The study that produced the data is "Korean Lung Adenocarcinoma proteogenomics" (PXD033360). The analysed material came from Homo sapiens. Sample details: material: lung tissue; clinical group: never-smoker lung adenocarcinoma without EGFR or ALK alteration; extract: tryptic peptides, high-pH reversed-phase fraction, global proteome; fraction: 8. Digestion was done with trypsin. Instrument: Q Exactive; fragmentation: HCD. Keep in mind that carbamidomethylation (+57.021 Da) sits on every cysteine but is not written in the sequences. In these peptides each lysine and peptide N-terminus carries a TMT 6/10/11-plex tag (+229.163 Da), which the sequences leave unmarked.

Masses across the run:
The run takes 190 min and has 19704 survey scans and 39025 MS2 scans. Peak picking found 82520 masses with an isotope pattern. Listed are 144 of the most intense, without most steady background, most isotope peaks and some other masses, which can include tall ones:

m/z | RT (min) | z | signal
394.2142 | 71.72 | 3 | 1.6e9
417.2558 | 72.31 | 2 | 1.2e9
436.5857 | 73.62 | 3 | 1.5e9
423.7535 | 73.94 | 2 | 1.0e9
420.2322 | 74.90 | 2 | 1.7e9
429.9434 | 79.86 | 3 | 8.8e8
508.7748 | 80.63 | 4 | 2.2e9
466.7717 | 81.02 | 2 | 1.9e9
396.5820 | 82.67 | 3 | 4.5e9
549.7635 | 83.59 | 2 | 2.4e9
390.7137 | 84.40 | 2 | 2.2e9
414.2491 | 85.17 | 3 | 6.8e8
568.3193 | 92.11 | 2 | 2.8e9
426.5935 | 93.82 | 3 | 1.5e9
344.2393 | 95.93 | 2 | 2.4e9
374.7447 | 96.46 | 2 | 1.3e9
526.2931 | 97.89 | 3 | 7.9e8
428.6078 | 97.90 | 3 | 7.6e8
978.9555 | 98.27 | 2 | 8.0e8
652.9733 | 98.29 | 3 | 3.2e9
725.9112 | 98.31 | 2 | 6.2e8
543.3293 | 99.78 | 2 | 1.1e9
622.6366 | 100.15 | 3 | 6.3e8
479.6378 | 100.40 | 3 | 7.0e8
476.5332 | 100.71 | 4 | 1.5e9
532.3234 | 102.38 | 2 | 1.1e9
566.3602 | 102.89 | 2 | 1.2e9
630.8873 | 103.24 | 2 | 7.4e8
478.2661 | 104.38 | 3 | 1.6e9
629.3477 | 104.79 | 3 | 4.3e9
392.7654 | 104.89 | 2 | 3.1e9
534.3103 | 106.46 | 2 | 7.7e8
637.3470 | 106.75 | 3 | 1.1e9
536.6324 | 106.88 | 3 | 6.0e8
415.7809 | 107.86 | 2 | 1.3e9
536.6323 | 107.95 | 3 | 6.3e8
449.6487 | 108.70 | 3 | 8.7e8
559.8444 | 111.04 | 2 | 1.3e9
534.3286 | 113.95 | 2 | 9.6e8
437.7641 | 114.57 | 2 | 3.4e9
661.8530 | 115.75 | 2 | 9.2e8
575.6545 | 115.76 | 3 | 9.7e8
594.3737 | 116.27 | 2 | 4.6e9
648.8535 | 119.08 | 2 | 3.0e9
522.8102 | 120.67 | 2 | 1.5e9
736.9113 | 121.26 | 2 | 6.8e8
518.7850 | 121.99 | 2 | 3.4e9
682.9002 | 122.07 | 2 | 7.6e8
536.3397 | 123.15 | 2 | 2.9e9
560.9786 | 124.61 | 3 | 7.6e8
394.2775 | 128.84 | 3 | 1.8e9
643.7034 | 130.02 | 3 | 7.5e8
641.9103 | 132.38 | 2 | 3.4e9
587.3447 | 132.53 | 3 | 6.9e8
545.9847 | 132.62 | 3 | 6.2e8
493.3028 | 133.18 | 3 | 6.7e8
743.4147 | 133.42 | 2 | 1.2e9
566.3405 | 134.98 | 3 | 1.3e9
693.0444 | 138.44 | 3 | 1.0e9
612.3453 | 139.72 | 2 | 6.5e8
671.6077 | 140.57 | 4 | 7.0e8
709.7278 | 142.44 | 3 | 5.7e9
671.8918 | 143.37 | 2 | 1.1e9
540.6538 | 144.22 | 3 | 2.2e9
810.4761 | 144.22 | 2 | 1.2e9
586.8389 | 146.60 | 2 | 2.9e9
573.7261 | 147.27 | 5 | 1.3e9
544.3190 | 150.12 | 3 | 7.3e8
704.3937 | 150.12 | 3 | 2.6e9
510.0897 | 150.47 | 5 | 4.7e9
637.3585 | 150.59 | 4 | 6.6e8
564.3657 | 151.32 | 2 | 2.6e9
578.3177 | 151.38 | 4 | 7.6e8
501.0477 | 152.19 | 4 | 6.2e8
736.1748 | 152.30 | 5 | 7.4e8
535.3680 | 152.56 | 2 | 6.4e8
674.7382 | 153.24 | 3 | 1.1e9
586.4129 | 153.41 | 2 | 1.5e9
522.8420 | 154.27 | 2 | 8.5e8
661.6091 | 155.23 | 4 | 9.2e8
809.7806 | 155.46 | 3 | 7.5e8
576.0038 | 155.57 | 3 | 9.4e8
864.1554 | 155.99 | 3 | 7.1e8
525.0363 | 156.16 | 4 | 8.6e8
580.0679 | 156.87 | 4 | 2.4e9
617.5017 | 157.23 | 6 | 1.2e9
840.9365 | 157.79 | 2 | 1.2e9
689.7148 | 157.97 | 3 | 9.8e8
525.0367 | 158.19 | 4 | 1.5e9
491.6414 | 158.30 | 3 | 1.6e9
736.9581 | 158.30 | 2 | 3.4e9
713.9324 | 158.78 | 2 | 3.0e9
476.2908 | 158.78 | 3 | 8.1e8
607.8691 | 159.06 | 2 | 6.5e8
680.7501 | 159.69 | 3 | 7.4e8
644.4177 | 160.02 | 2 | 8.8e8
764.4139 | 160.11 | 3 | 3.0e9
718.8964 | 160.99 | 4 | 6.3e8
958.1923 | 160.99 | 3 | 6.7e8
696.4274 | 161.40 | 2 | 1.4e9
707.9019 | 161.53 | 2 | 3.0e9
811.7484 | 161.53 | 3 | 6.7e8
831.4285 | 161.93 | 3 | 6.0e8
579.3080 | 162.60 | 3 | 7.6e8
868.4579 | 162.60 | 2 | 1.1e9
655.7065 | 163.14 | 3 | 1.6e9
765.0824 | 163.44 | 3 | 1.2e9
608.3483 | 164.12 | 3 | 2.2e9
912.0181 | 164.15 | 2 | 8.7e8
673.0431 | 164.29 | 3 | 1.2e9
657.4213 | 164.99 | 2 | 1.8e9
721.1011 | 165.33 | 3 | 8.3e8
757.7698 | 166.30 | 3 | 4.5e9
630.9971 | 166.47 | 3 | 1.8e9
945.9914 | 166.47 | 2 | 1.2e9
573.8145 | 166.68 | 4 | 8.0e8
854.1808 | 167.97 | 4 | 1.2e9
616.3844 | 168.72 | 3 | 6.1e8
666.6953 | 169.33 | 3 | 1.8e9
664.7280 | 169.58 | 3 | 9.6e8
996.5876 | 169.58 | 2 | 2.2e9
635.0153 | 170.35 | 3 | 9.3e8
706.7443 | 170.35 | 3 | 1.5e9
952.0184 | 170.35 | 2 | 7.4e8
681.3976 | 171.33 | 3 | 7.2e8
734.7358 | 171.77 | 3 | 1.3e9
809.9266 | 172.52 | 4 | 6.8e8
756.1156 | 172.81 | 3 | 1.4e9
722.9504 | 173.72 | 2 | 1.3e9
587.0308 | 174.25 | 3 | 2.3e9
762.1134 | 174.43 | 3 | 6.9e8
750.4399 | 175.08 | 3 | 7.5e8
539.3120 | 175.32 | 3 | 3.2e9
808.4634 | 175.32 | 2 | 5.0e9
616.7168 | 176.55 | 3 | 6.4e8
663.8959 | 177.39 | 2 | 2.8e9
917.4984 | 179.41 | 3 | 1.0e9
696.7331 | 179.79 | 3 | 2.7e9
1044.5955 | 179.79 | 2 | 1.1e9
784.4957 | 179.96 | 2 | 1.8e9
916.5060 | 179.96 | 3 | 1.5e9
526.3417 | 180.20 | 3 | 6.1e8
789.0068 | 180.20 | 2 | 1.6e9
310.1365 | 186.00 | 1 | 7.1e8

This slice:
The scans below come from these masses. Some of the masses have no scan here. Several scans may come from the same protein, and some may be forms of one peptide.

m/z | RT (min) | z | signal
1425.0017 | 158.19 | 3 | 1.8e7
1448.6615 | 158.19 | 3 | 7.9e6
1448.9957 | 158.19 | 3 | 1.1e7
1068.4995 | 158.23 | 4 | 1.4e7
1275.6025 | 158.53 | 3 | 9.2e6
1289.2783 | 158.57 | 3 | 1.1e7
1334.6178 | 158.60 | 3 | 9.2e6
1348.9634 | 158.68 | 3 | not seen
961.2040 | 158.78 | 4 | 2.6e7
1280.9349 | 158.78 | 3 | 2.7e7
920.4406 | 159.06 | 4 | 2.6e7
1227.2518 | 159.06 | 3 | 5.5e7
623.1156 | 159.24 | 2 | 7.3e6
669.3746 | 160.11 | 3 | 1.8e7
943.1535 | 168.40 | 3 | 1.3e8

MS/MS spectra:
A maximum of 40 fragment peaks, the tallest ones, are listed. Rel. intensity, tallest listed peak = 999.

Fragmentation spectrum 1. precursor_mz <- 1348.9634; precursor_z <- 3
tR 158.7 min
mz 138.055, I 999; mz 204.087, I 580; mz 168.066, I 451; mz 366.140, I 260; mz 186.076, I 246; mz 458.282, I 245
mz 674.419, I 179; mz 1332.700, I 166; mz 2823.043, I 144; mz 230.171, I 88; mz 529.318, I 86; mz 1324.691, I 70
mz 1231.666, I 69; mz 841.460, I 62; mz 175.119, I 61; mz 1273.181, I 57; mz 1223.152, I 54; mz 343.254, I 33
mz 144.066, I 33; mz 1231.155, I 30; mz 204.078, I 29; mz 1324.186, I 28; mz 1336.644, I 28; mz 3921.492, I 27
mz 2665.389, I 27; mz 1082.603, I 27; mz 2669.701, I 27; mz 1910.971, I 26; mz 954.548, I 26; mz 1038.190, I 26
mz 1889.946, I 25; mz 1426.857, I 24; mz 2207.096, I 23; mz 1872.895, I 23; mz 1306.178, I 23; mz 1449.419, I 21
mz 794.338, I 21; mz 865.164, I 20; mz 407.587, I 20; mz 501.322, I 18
Candidate: LDAPTNLQFVN(HexNAc3Hex6)ETDSTVLVR picked at isotope +2 0.90
Protein: Fibronectin (FN1, P02751)
Labelled peaks:
mz,ion
138.06,ox HexNAc fragment
144.07,ox HexNAc fragment
168.07,ox HexNAc-2H2O
175.12,y1
186.08,ox HexNAc-H2O
204.09,ox HexNAc
230.17,cleaved tag
343.25,b1
366.14,ox HexHexNAc
458.28,b2
501.32,a3
529.32,b3
674.42,y6
841.46,b6
954.55,b7
1082.60,b8
1231.16,Y0(2+)
1231.67,Y0(2+) 13C
1332.70,Y1(2+)

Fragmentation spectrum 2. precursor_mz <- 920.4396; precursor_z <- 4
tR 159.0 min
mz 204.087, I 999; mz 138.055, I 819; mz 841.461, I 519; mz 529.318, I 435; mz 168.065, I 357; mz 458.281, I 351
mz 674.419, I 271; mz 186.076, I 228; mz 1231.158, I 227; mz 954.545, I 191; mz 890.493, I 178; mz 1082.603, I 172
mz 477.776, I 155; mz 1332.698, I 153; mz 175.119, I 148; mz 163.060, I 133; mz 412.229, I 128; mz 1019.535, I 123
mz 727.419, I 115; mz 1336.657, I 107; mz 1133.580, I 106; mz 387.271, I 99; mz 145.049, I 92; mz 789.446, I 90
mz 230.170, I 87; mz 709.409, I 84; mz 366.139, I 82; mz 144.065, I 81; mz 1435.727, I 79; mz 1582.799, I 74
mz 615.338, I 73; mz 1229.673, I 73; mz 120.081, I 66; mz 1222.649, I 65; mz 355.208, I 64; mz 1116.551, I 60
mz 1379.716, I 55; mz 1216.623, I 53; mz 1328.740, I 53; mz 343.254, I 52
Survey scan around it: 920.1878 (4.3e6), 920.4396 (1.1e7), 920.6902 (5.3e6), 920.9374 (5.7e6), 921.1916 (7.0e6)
Candidate: LDAPTNLQFVN(HexNAc2Hex5)ETDSTVLVR picked at isotope +1 0.90
Protein: Fibronectin (FN1, P02751)
Labelled peaks:
mz,ion
120.08,imm(F)
138.06,ox HexNAc fragment
144.07,ox HexNAc fragment
168.07,ox HexNAc-2H2O
175.12,y1
186.08,ox HexNAc-H2O
204.09,ox HexNAc
230.17,cleaved tag
343.25,b1
366.14,ox HexHexNAc
387.27,y3
458.28,b2
529.32,b3
674.42,y6
709.41,b5-H2O
727.42,b5
789.45,y7
841.46,b6
890.49,y8
954.55,b7
1019.54,y9
1082.60,b8
1116.55,y10-NH3
1133.58,y10
1229.67,b9
1231.16,Y0(2+)
1328.74,b10
1332.70,Y1(2+)
1379.72,y12

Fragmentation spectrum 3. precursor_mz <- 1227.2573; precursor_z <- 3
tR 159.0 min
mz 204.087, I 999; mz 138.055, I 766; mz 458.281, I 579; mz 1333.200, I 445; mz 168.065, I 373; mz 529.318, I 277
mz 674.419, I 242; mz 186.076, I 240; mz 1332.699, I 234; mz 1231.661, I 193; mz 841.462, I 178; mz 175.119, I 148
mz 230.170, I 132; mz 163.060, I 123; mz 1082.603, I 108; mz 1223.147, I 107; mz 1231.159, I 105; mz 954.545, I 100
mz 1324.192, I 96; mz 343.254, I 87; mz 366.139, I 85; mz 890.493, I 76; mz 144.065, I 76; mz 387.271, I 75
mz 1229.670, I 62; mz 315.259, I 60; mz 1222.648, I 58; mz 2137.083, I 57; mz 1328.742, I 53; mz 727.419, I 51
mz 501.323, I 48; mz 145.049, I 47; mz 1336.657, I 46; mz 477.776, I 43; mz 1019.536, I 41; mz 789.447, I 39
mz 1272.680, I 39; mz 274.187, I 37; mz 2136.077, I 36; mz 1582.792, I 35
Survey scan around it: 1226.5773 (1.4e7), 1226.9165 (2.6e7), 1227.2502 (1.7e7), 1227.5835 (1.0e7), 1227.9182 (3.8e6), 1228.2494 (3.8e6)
Candidate: LDAPTNLQFVN(HexNAc2Hex5)ETDSTVLVR picked at isotope +2 0.90
Protein: Fibronectin (FN1, P02751)
Labelled peaks:
mz,ion
138.06,ox HexNAc fragment
144.07,ox HexNAc fragment
168.07,ox HexNAc-2H2O
175.12,y1
186.08,ox HexNAc-H2O
204.09,ox HexNAc
230.17,cleaved tag
274.19,y2
315.26,a1
343.25,b1
366.14,ox HexHexNAc
387.27,y3
458.28,b2
501.32,a3
529.32,b3
674.42,y6
727.42,b5
789.45,y7
841.46,b6
890.49,y8
954.55,b7
1019.54,y9
1082.60,b8
1229.67,b9
1231.16,Y0(2+)
1231.66,Y0(2+) 13C
1328.74,b10
1332.70,Y1(2+)
1333.20,Y1(2+) 13C

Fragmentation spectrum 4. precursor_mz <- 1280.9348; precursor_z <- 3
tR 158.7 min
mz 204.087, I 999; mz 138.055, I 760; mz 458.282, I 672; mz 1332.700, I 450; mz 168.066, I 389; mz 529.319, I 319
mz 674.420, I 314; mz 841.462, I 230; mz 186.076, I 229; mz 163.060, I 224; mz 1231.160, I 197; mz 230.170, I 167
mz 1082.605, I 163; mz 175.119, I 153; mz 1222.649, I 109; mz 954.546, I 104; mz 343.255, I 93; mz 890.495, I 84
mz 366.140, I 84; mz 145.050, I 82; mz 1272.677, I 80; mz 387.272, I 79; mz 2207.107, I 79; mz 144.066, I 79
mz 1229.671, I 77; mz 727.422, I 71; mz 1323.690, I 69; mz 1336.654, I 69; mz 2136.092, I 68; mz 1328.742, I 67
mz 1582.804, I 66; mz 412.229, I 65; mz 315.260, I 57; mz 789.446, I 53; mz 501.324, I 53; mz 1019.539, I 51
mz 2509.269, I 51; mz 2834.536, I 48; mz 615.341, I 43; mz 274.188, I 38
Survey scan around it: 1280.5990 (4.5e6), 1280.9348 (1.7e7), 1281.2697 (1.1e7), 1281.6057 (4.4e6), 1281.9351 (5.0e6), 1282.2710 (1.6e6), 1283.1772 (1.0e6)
Candidate: LDAPTNLQFVN(HexNAc2Hex6)ETDSTVLVR picked at isotope +1 0.90
Protein: Fibronectin (FN1, P02751)
Labelled peaks:
mz,ion
138.06,ox HexNAc fragment
144.07,ox HexNAc fragment
168.07,ox HexNAc-2H2O
175.12,y1
186.08,ox HexNAc-H2O
204.09,ox HexNAc
230.17,cleaved tag
274.19,y2
315.26,a1
343.26,b1
366.14,ox HexHexNAc
387.27,y3
458.28,b2
501.32,a3
529.32,b3
674.42,y6
727.42,b5
789.45,y7
841.46,b6
890.50,y8
954.55,b7
1019.54,y9
1082.61,b8
1229.67,b9
1231.16,Y0(2+)
1328.74,b10
1332.70,Y1(2+)

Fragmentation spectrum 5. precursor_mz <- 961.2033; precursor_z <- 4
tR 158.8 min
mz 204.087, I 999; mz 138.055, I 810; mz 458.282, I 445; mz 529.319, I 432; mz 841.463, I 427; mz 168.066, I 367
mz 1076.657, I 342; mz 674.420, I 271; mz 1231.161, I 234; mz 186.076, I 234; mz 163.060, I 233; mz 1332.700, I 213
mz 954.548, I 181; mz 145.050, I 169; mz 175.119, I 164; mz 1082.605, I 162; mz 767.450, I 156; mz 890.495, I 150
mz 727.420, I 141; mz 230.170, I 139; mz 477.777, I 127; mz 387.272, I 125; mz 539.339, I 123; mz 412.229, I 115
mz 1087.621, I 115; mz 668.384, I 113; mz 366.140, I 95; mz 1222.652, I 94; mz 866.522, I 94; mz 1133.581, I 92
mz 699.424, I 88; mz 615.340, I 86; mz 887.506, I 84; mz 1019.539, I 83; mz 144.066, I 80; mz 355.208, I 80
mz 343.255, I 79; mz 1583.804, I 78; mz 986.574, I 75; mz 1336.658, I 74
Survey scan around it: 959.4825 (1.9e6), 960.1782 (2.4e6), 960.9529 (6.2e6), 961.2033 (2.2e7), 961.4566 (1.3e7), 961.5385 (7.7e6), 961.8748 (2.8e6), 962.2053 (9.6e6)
Candidate: LDAPTNLQFVN(HexNAc2Hex6)ETDSTVLVR picked at isotope +2 0.90
Protein: Fibronectin (FN1, P02751)
Labelled peaks:
mz,ion
138.06,ox HexNAc fragment
144.07,ox HexNAc fragment
168.07,ox HexNAc-2H2O
175.12,y1
186.08,ox HexNAc-H2O
204.09,ox HexNAc
230.17,cleaved tag
343.26,b1
366.14,ox HexHexNAc
387.27,y3
458.28,b2
529.32,b3
674.42,y6
699.42,a5
727.42,b5
841.46,b6
890.50,y8
954.55,b7
1019.54,y9
1082.61,b8
1133.58,y10
1231.16,Y0(2+)
1332.70,Y1(2+)

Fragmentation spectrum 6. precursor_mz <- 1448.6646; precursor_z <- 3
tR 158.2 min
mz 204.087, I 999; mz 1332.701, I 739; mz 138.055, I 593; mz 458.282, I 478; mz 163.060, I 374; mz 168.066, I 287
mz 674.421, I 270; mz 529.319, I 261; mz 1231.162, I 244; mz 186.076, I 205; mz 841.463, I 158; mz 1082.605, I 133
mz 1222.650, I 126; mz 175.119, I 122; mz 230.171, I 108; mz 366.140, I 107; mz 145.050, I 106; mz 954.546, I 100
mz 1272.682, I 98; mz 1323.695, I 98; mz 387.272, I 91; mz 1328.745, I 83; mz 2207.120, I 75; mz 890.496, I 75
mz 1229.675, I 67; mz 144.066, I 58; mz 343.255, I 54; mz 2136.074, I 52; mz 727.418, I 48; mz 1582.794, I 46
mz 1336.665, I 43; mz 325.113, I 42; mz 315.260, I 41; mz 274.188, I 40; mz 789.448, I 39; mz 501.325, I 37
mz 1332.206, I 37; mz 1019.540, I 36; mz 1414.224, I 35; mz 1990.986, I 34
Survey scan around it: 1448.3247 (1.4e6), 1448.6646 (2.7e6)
Candidate: LDAPTNLQFVNETDSTVLVR with an N-glycan of about 1882 Da, composition not settled, taking the precursor as the M+1 isotope peak 0.90
Protein: Fibronectin (FN1, P02751)
Labelled peaks:
mz,ion
138.06,ox HexNAc fragment
144.07,ox HexNAc fragment
168.07,ox HexNAc-2H2O
175.12,y1
186.08,ox HexNAc-H2O
204.09,ox HexNAc
230.17,cleaved tag
274.19,y2
315.26,a1
343.26,b1
366.14,ox HexHexNAc
387.27,y3
458.28,b2
501.33,a3
529.32,b3
674.42,y6
727.42,b5
789.45,y7
841.46,b6
890.50,y8
954.55,b7
1019.54,y9
1082.61,b8
1229.68,b9
1231.16,Y0(2+)
1328.75,b10
1332.70,Y1(2+)

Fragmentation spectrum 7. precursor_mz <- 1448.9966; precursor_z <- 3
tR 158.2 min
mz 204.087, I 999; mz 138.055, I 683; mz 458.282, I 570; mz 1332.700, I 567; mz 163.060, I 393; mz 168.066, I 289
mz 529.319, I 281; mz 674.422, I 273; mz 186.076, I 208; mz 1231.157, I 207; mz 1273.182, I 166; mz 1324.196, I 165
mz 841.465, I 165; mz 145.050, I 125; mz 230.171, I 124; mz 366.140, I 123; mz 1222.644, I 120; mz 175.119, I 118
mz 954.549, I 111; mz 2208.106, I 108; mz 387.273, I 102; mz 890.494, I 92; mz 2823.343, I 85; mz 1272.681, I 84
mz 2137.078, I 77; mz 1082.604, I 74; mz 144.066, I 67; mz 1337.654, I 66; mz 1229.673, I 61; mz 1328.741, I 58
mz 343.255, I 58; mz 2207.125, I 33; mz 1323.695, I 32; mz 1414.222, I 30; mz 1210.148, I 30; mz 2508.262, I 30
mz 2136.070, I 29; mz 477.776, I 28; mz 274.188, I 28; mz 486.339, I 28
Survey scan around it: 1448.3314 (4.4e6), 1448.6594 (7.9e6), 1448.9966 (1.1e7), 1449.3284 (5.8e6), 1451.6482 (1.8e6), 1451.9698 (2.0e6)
Candidate: LDAPTNLQFVNETDSTVLVR carrying about 1882 Da of N-glycan of unsettled composition, taking the precursor as the M+2 isotope peak 0.90
Protein: Fibronectin (FN1, P02751)
Labelled peaks:
mz,ion
138.06,ox HexNAc fragment
144.07,ox HexNAc fragment
168.07,ox HexNAc-2H2O
175.12,y1
186.08,ox HexNAc-H2O
204.09,ox HexNAc
230.17,cleaved tag
274.19,y2
343.26,b1
366.14,ox HexHexNAc
387.27,y3
458.28,b2
486.34,y4
529.32,b3
674.42,y6
841.47,b6
890.49,y8
954.55,b7
1082.60,b8
1229.67,b9
1231.16,Y0(2+)
1328.74,b10
1332.70,Y1(2+)

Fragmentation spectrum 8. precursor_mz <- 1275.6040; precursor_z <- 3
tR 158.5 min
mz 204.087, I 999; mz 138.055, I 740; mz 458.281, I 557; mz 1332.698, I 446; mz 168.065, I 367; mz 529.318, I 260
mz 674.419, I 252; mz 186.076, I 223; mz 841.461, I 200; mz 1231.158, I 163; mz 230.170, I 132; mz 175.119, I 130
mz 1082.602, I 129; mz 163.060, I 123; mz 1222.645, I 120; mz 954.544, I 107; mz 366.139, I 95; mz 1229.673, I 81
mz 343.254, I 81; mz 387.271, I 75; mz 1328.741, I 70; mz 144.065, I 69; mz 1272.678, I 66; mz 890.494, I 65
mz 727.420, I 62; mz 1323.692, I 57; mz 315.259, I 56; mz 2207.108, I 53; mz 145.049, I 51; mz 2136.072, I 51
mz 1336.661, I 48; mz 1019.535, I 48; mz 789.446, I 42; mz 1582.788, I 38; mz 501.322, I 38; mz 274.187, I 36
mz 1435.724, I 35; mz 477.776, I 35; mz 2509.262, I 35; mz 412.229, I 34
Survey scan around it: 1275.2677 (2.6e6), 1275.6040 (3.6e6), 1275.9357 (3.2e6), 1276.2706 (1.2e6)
Candidate: LDAPTNLQFVN(HexNAc2Hex5Fuc1)ETDSTVLVR picked at isotope +1 0.90
Protein: Fibronectin (FN1, P02751)
Labelled peaks:
mz,ion
138.06,ox HexNAc fragment
144.07,ox HexNAc fragment
168.07,ox HexNAc-2H2O
175.12,y1
186.08,ox HexNAc-H2O
204.09,ox HexNAc
230.17,cleaved tag
274.19,y2
315.26,a1
343.25,b1
366.14,ox HexHexNAc
387.27,y3
458.28,b2
501.32,a3
529.32,b3
674.42,y6
727.42,b5
789.45,y7
841.46,b6
890.49,y8
954.54,b7
1019.54,y9
1082.60,b8
1229.67,b9
1231.16,Y0(2+)
1328.74,b10
1332.70,Y1(2+)

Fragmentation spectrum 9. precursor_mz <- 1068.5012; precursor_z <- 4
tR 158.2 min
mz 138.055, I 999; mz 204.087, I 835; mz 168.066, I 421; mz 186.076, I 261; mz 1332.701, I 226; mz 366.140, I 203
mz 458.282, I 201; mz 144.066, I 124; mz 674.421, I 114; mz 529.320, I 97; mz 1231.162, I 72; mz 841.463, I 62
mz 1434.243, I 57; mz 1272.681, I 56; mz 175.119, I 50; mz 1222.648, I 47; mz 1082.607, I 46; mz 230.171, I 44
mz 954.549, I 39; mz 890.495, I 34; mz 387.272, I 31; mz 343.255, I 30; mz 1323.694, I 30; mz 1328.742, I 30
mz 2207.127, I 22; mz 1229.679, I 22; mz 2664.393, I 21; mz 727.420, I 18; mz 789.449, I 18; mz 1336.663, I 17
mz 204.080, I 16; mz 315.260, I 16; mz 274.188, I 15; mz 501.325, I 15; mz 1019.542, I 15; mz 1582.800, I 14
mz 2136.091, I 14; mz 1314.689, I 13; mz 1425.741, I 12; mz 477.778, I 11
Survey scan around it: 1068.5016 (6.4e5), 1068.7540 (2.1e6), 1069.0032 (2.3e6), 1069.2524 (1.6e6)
Candidate: LDAPTNLQFVNETDSTVLVR with an N-glycan of about 1810 Da, composition not settled 0.90
Protein: Fibronectin (FN1, P02751)
Labelled peaks:
mz,ion
138.06,ox HexNAc fragment
144.07,ox HexNAc fragment
168.07,ox HexNAc-2H2O
175.12,y1
186.08,ox HexNAc-H2O
204.09,ox HexNAc
230.17,cleaved tag
274.19,y2
315.26,a1
343.26,b1
366.14,ox HexHexNAc
387.27,y3
458.28,b2
501.33,a3
529.32,b3
674.42,y6
727.42,b5
789.45,y7
841.46,b6
890.50,y8
954.55,b7
1019.54,y9
1082.61,b8
1229.68,b9
1231.16,Y0(2+)
1328.74,b10
1332.70,Y1(2+)
1434.24,Y2(2+)
2664.39,Y1

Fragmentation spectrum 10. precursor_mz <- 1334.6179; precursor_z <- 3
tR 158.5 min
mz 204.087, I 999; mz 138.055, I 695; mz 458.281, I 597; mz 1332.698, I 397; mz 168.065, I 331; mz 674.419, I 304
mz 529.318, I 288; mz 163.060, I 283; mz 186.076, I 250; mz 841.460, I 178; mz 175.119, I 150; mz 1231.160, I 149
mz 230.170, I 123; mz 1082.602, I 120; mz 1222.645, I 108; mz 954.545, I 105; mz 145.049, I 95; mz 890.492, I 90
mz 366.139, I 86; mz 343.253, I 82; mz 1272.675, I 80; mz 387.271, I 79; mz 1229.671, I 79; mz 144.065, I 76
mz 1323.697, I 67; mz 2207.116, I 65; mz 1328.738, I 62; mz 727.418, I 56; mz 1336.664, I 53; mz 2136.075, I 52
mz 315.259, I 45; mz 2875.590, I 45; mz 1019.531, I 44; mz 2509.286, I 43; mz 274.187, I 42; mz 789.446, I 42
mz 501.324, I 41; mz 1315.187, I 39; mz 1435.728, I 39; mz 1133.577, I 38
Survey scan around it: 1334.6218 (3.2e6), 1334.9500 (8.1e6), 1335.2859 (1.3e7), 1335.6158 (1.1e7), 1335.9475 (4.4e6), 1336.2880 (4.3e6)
Candidate: LDAPTNLQFVN(HexNAc2Hex7)ETDSTVLVR 0.90
Protein: Fibronectin (FN1, P02751)
Labelled peaks:
mz,ion
138.06,ox HexNAc fragment
144.07,ox HexNAc fragment
168.07,ox HexNAc-2H2O
175.12,y1
186.08,ox HexNAc-H2O
204.09,ox HexNAc
230.17,cleaved tag
274.19,y2
315.26,a1
343.25,b1
366.14,ox HexHexNAc
387.27,y3
458.28,b2
501.32,a3
529.32,b3
674.42,y6
727.42,b5
789.45,y7
841.46,b6
890.49,y8
954.55,b7
1019.53,y9
1082.60,b8
1133.58,y10
1229.67,b9
1231.16,Y0(2+)
1328.74,b10
1332.70,Y1(2+)

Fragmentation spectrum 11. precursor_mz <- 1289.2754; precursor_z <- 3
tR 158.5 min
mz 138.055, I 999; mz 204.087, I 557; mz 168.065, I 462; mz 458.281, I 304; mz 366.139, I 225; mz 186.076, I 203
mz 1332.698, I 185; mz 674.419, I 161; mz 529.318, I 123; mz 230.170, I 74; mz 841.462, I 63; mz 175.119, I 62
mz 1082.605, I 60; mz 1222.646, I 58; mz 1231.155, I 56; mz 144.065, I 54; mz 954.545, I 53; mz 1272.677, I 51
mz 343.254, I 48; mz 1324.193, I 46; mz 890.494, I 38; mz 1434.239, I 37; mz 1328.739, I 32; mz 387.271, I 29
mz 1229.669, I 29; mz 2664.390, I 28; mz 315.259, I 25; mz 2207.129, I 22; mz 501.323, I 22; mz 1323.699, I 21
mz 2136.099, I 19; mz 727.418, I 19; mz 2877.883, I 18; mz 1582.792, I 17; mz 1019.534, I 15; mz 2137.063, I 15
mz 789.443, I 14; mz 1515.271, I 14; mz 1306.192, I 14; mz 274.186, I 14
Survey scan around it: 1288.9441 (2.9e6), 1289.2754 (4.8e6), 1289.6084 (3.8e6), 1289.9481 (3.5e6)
Candidate: LDAPTNLQFVNETDSTVLVR with an N-glycan of about 1403 Da, composition not settled, taking the precursor as the M+1 isotope peak 0.90
Protein: Fibronectin (FN1, P02751)
Labelled peaks:
mz,ion
138.06,ox HexNAc fragment
144.07,ox HexNAc fragment
168.07,ox HexNAc-2H2O
175.12,y1
186.08,ox HexNAc-H2O
204.09,ox HexNAc
230.17,cleaved tag
274.19,y2
315.26,a1
343.25,b1
366.14,ox HexHexNAc
387.27,y3
458.28,b2
501.32,a3
529.32,b3
674.42,y6
727.42,b5
789.44,y7
841.46,b6
890.49,y8
954.55,b7
1019.53,y9
1082.61,b8
1229.67,b9
1231.16,Y0(2+)
1328.74,b10
1332.70,Y1(2+)
1434.24,Y2(2+)
1515.27,Y3(2+)
2664.39,Y1

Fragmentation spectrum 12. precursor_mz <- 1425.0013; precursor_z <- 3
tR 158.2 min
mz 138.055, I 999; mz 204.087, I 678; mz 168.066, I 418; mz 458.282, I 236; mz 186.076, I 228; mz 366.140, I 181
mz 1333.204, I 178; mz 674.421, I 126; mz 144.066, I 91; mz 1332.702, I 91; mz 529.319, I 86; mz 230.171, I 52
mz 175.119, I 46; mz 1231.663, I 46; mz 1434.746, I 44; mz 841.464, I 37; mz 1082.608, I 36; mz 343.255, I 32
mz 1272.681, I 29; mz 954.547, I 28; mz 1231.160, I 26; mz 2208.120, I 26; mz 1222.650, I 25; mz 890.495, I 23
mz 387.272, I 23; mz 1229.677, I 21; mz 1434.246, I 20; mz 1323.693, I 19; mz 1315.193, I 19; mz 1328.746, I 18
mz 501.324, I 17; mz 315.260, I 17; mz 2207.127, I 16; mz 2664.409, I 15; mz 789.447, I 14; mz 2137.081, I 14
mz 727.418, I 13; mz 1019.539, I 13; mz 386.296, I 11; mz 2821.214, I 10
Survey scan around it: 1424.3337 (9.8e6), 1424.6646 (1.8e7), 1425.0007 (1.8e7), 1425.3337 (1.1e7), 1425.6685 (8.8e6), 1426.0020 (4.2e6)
Candidate: LDAPTNLQFVNETDSTVLVR carrying about 1810 Da of N-glycan of unsettled composition, taking the precursor as the M+2 isotope peak 0.90
Protein: Fibronectin (FN1, P02751)
Labelled peaks:
mz,ion
138.06,ox HexNAc fragment
144.07,ox HexNAc fragment
168.07,ox HexNAc-2H2O
175.12,y1
186.08,ox HexNAc-H2O
204.09,ox HexNAc
230.17,cleaved tag
315.26,a1
343.26,b1
366.14,ox HexHexNAc
387.27,y3
458.28,b2
501.32,a3
529.32,b3
674.42,y6
727.42,b5
789.45,y7
841.46,b6
890.50,y8
954.55,b7
1019.54,y9
1082.61,b8
1229.68,b9
1231.16,Y0(2+)
1231.66,Y0(2+) 13C
1328.75,b10
1332.70,Y1(2+)
1333.20,Y1(2+) 13C
1434.25,Y2(2+)
1434.75,Y2(2+) 13C
2664.41,Y1

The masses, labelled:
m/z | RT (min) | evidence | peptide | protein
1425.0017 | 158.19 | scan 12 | LDAPTNLQFVNETDSTVLVR with an N-glycan of about 1810 Da, composition not settled, taking the precursor as the M+2 isotope peak | FN1
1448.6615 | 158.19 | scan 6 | LDAPTNLQFVNETDSTVLVR plus an N-glycan near 1882 Da; its composition is open, taking the precursor as the M+1 isotope peak | FN1
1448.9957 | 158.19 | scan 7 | LDAPTNLQFVNETDSTVLVR with an N-glycan of about 1882 Da, composition not settled, taking the precursor as the M+2 isotope peak | FN1
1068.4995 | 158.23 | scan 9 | LDAPTNLQFVNETDSTVLVR carrying about 1810 Da of N-glycan of unsettled composition | FN1
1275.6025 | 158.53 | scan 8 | LDAPTNLQFVN(HexNAc2Hex5Fuc1)ETDSTVLVR picked at isotope +1 | FN1
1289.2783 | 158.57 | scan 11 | LDAPTNLQFVNETDSTVLVR carrying about 1403 Da of N-glycan of unsettled composition, taking the precursor as the M+1 isotope peak | FN1
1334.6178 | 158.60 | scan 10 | LDAPTNLQFVN(HexNAc2Hex7)ETDSTVLVR | FN1
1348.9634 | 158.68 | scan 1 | LDAPTNLQFVN(HexNAc3Hex6)ETDSTVLVR picked at isotope +2 | FN1
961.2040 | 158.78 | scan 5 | LDAPTNLQFVN(HexNAc2Hex6)ETDSTVLVR picked at isotope +2 | FN1
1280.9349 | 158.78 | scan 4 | LDAPTNLQFVN(HexNAc2Hex6)ETDSTVLVR picked at isotope +1 | FN1
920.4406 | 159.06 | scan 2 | LDAPTNLQFVN(HexNAc2Hex5)ETDSTVLVR picked at isotope +1 | FN1
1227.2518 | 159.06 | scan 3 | LDAPTNLQFVN(HexNAc2Hex5)ETDSTVLVR picked at isotope +2 | FN1
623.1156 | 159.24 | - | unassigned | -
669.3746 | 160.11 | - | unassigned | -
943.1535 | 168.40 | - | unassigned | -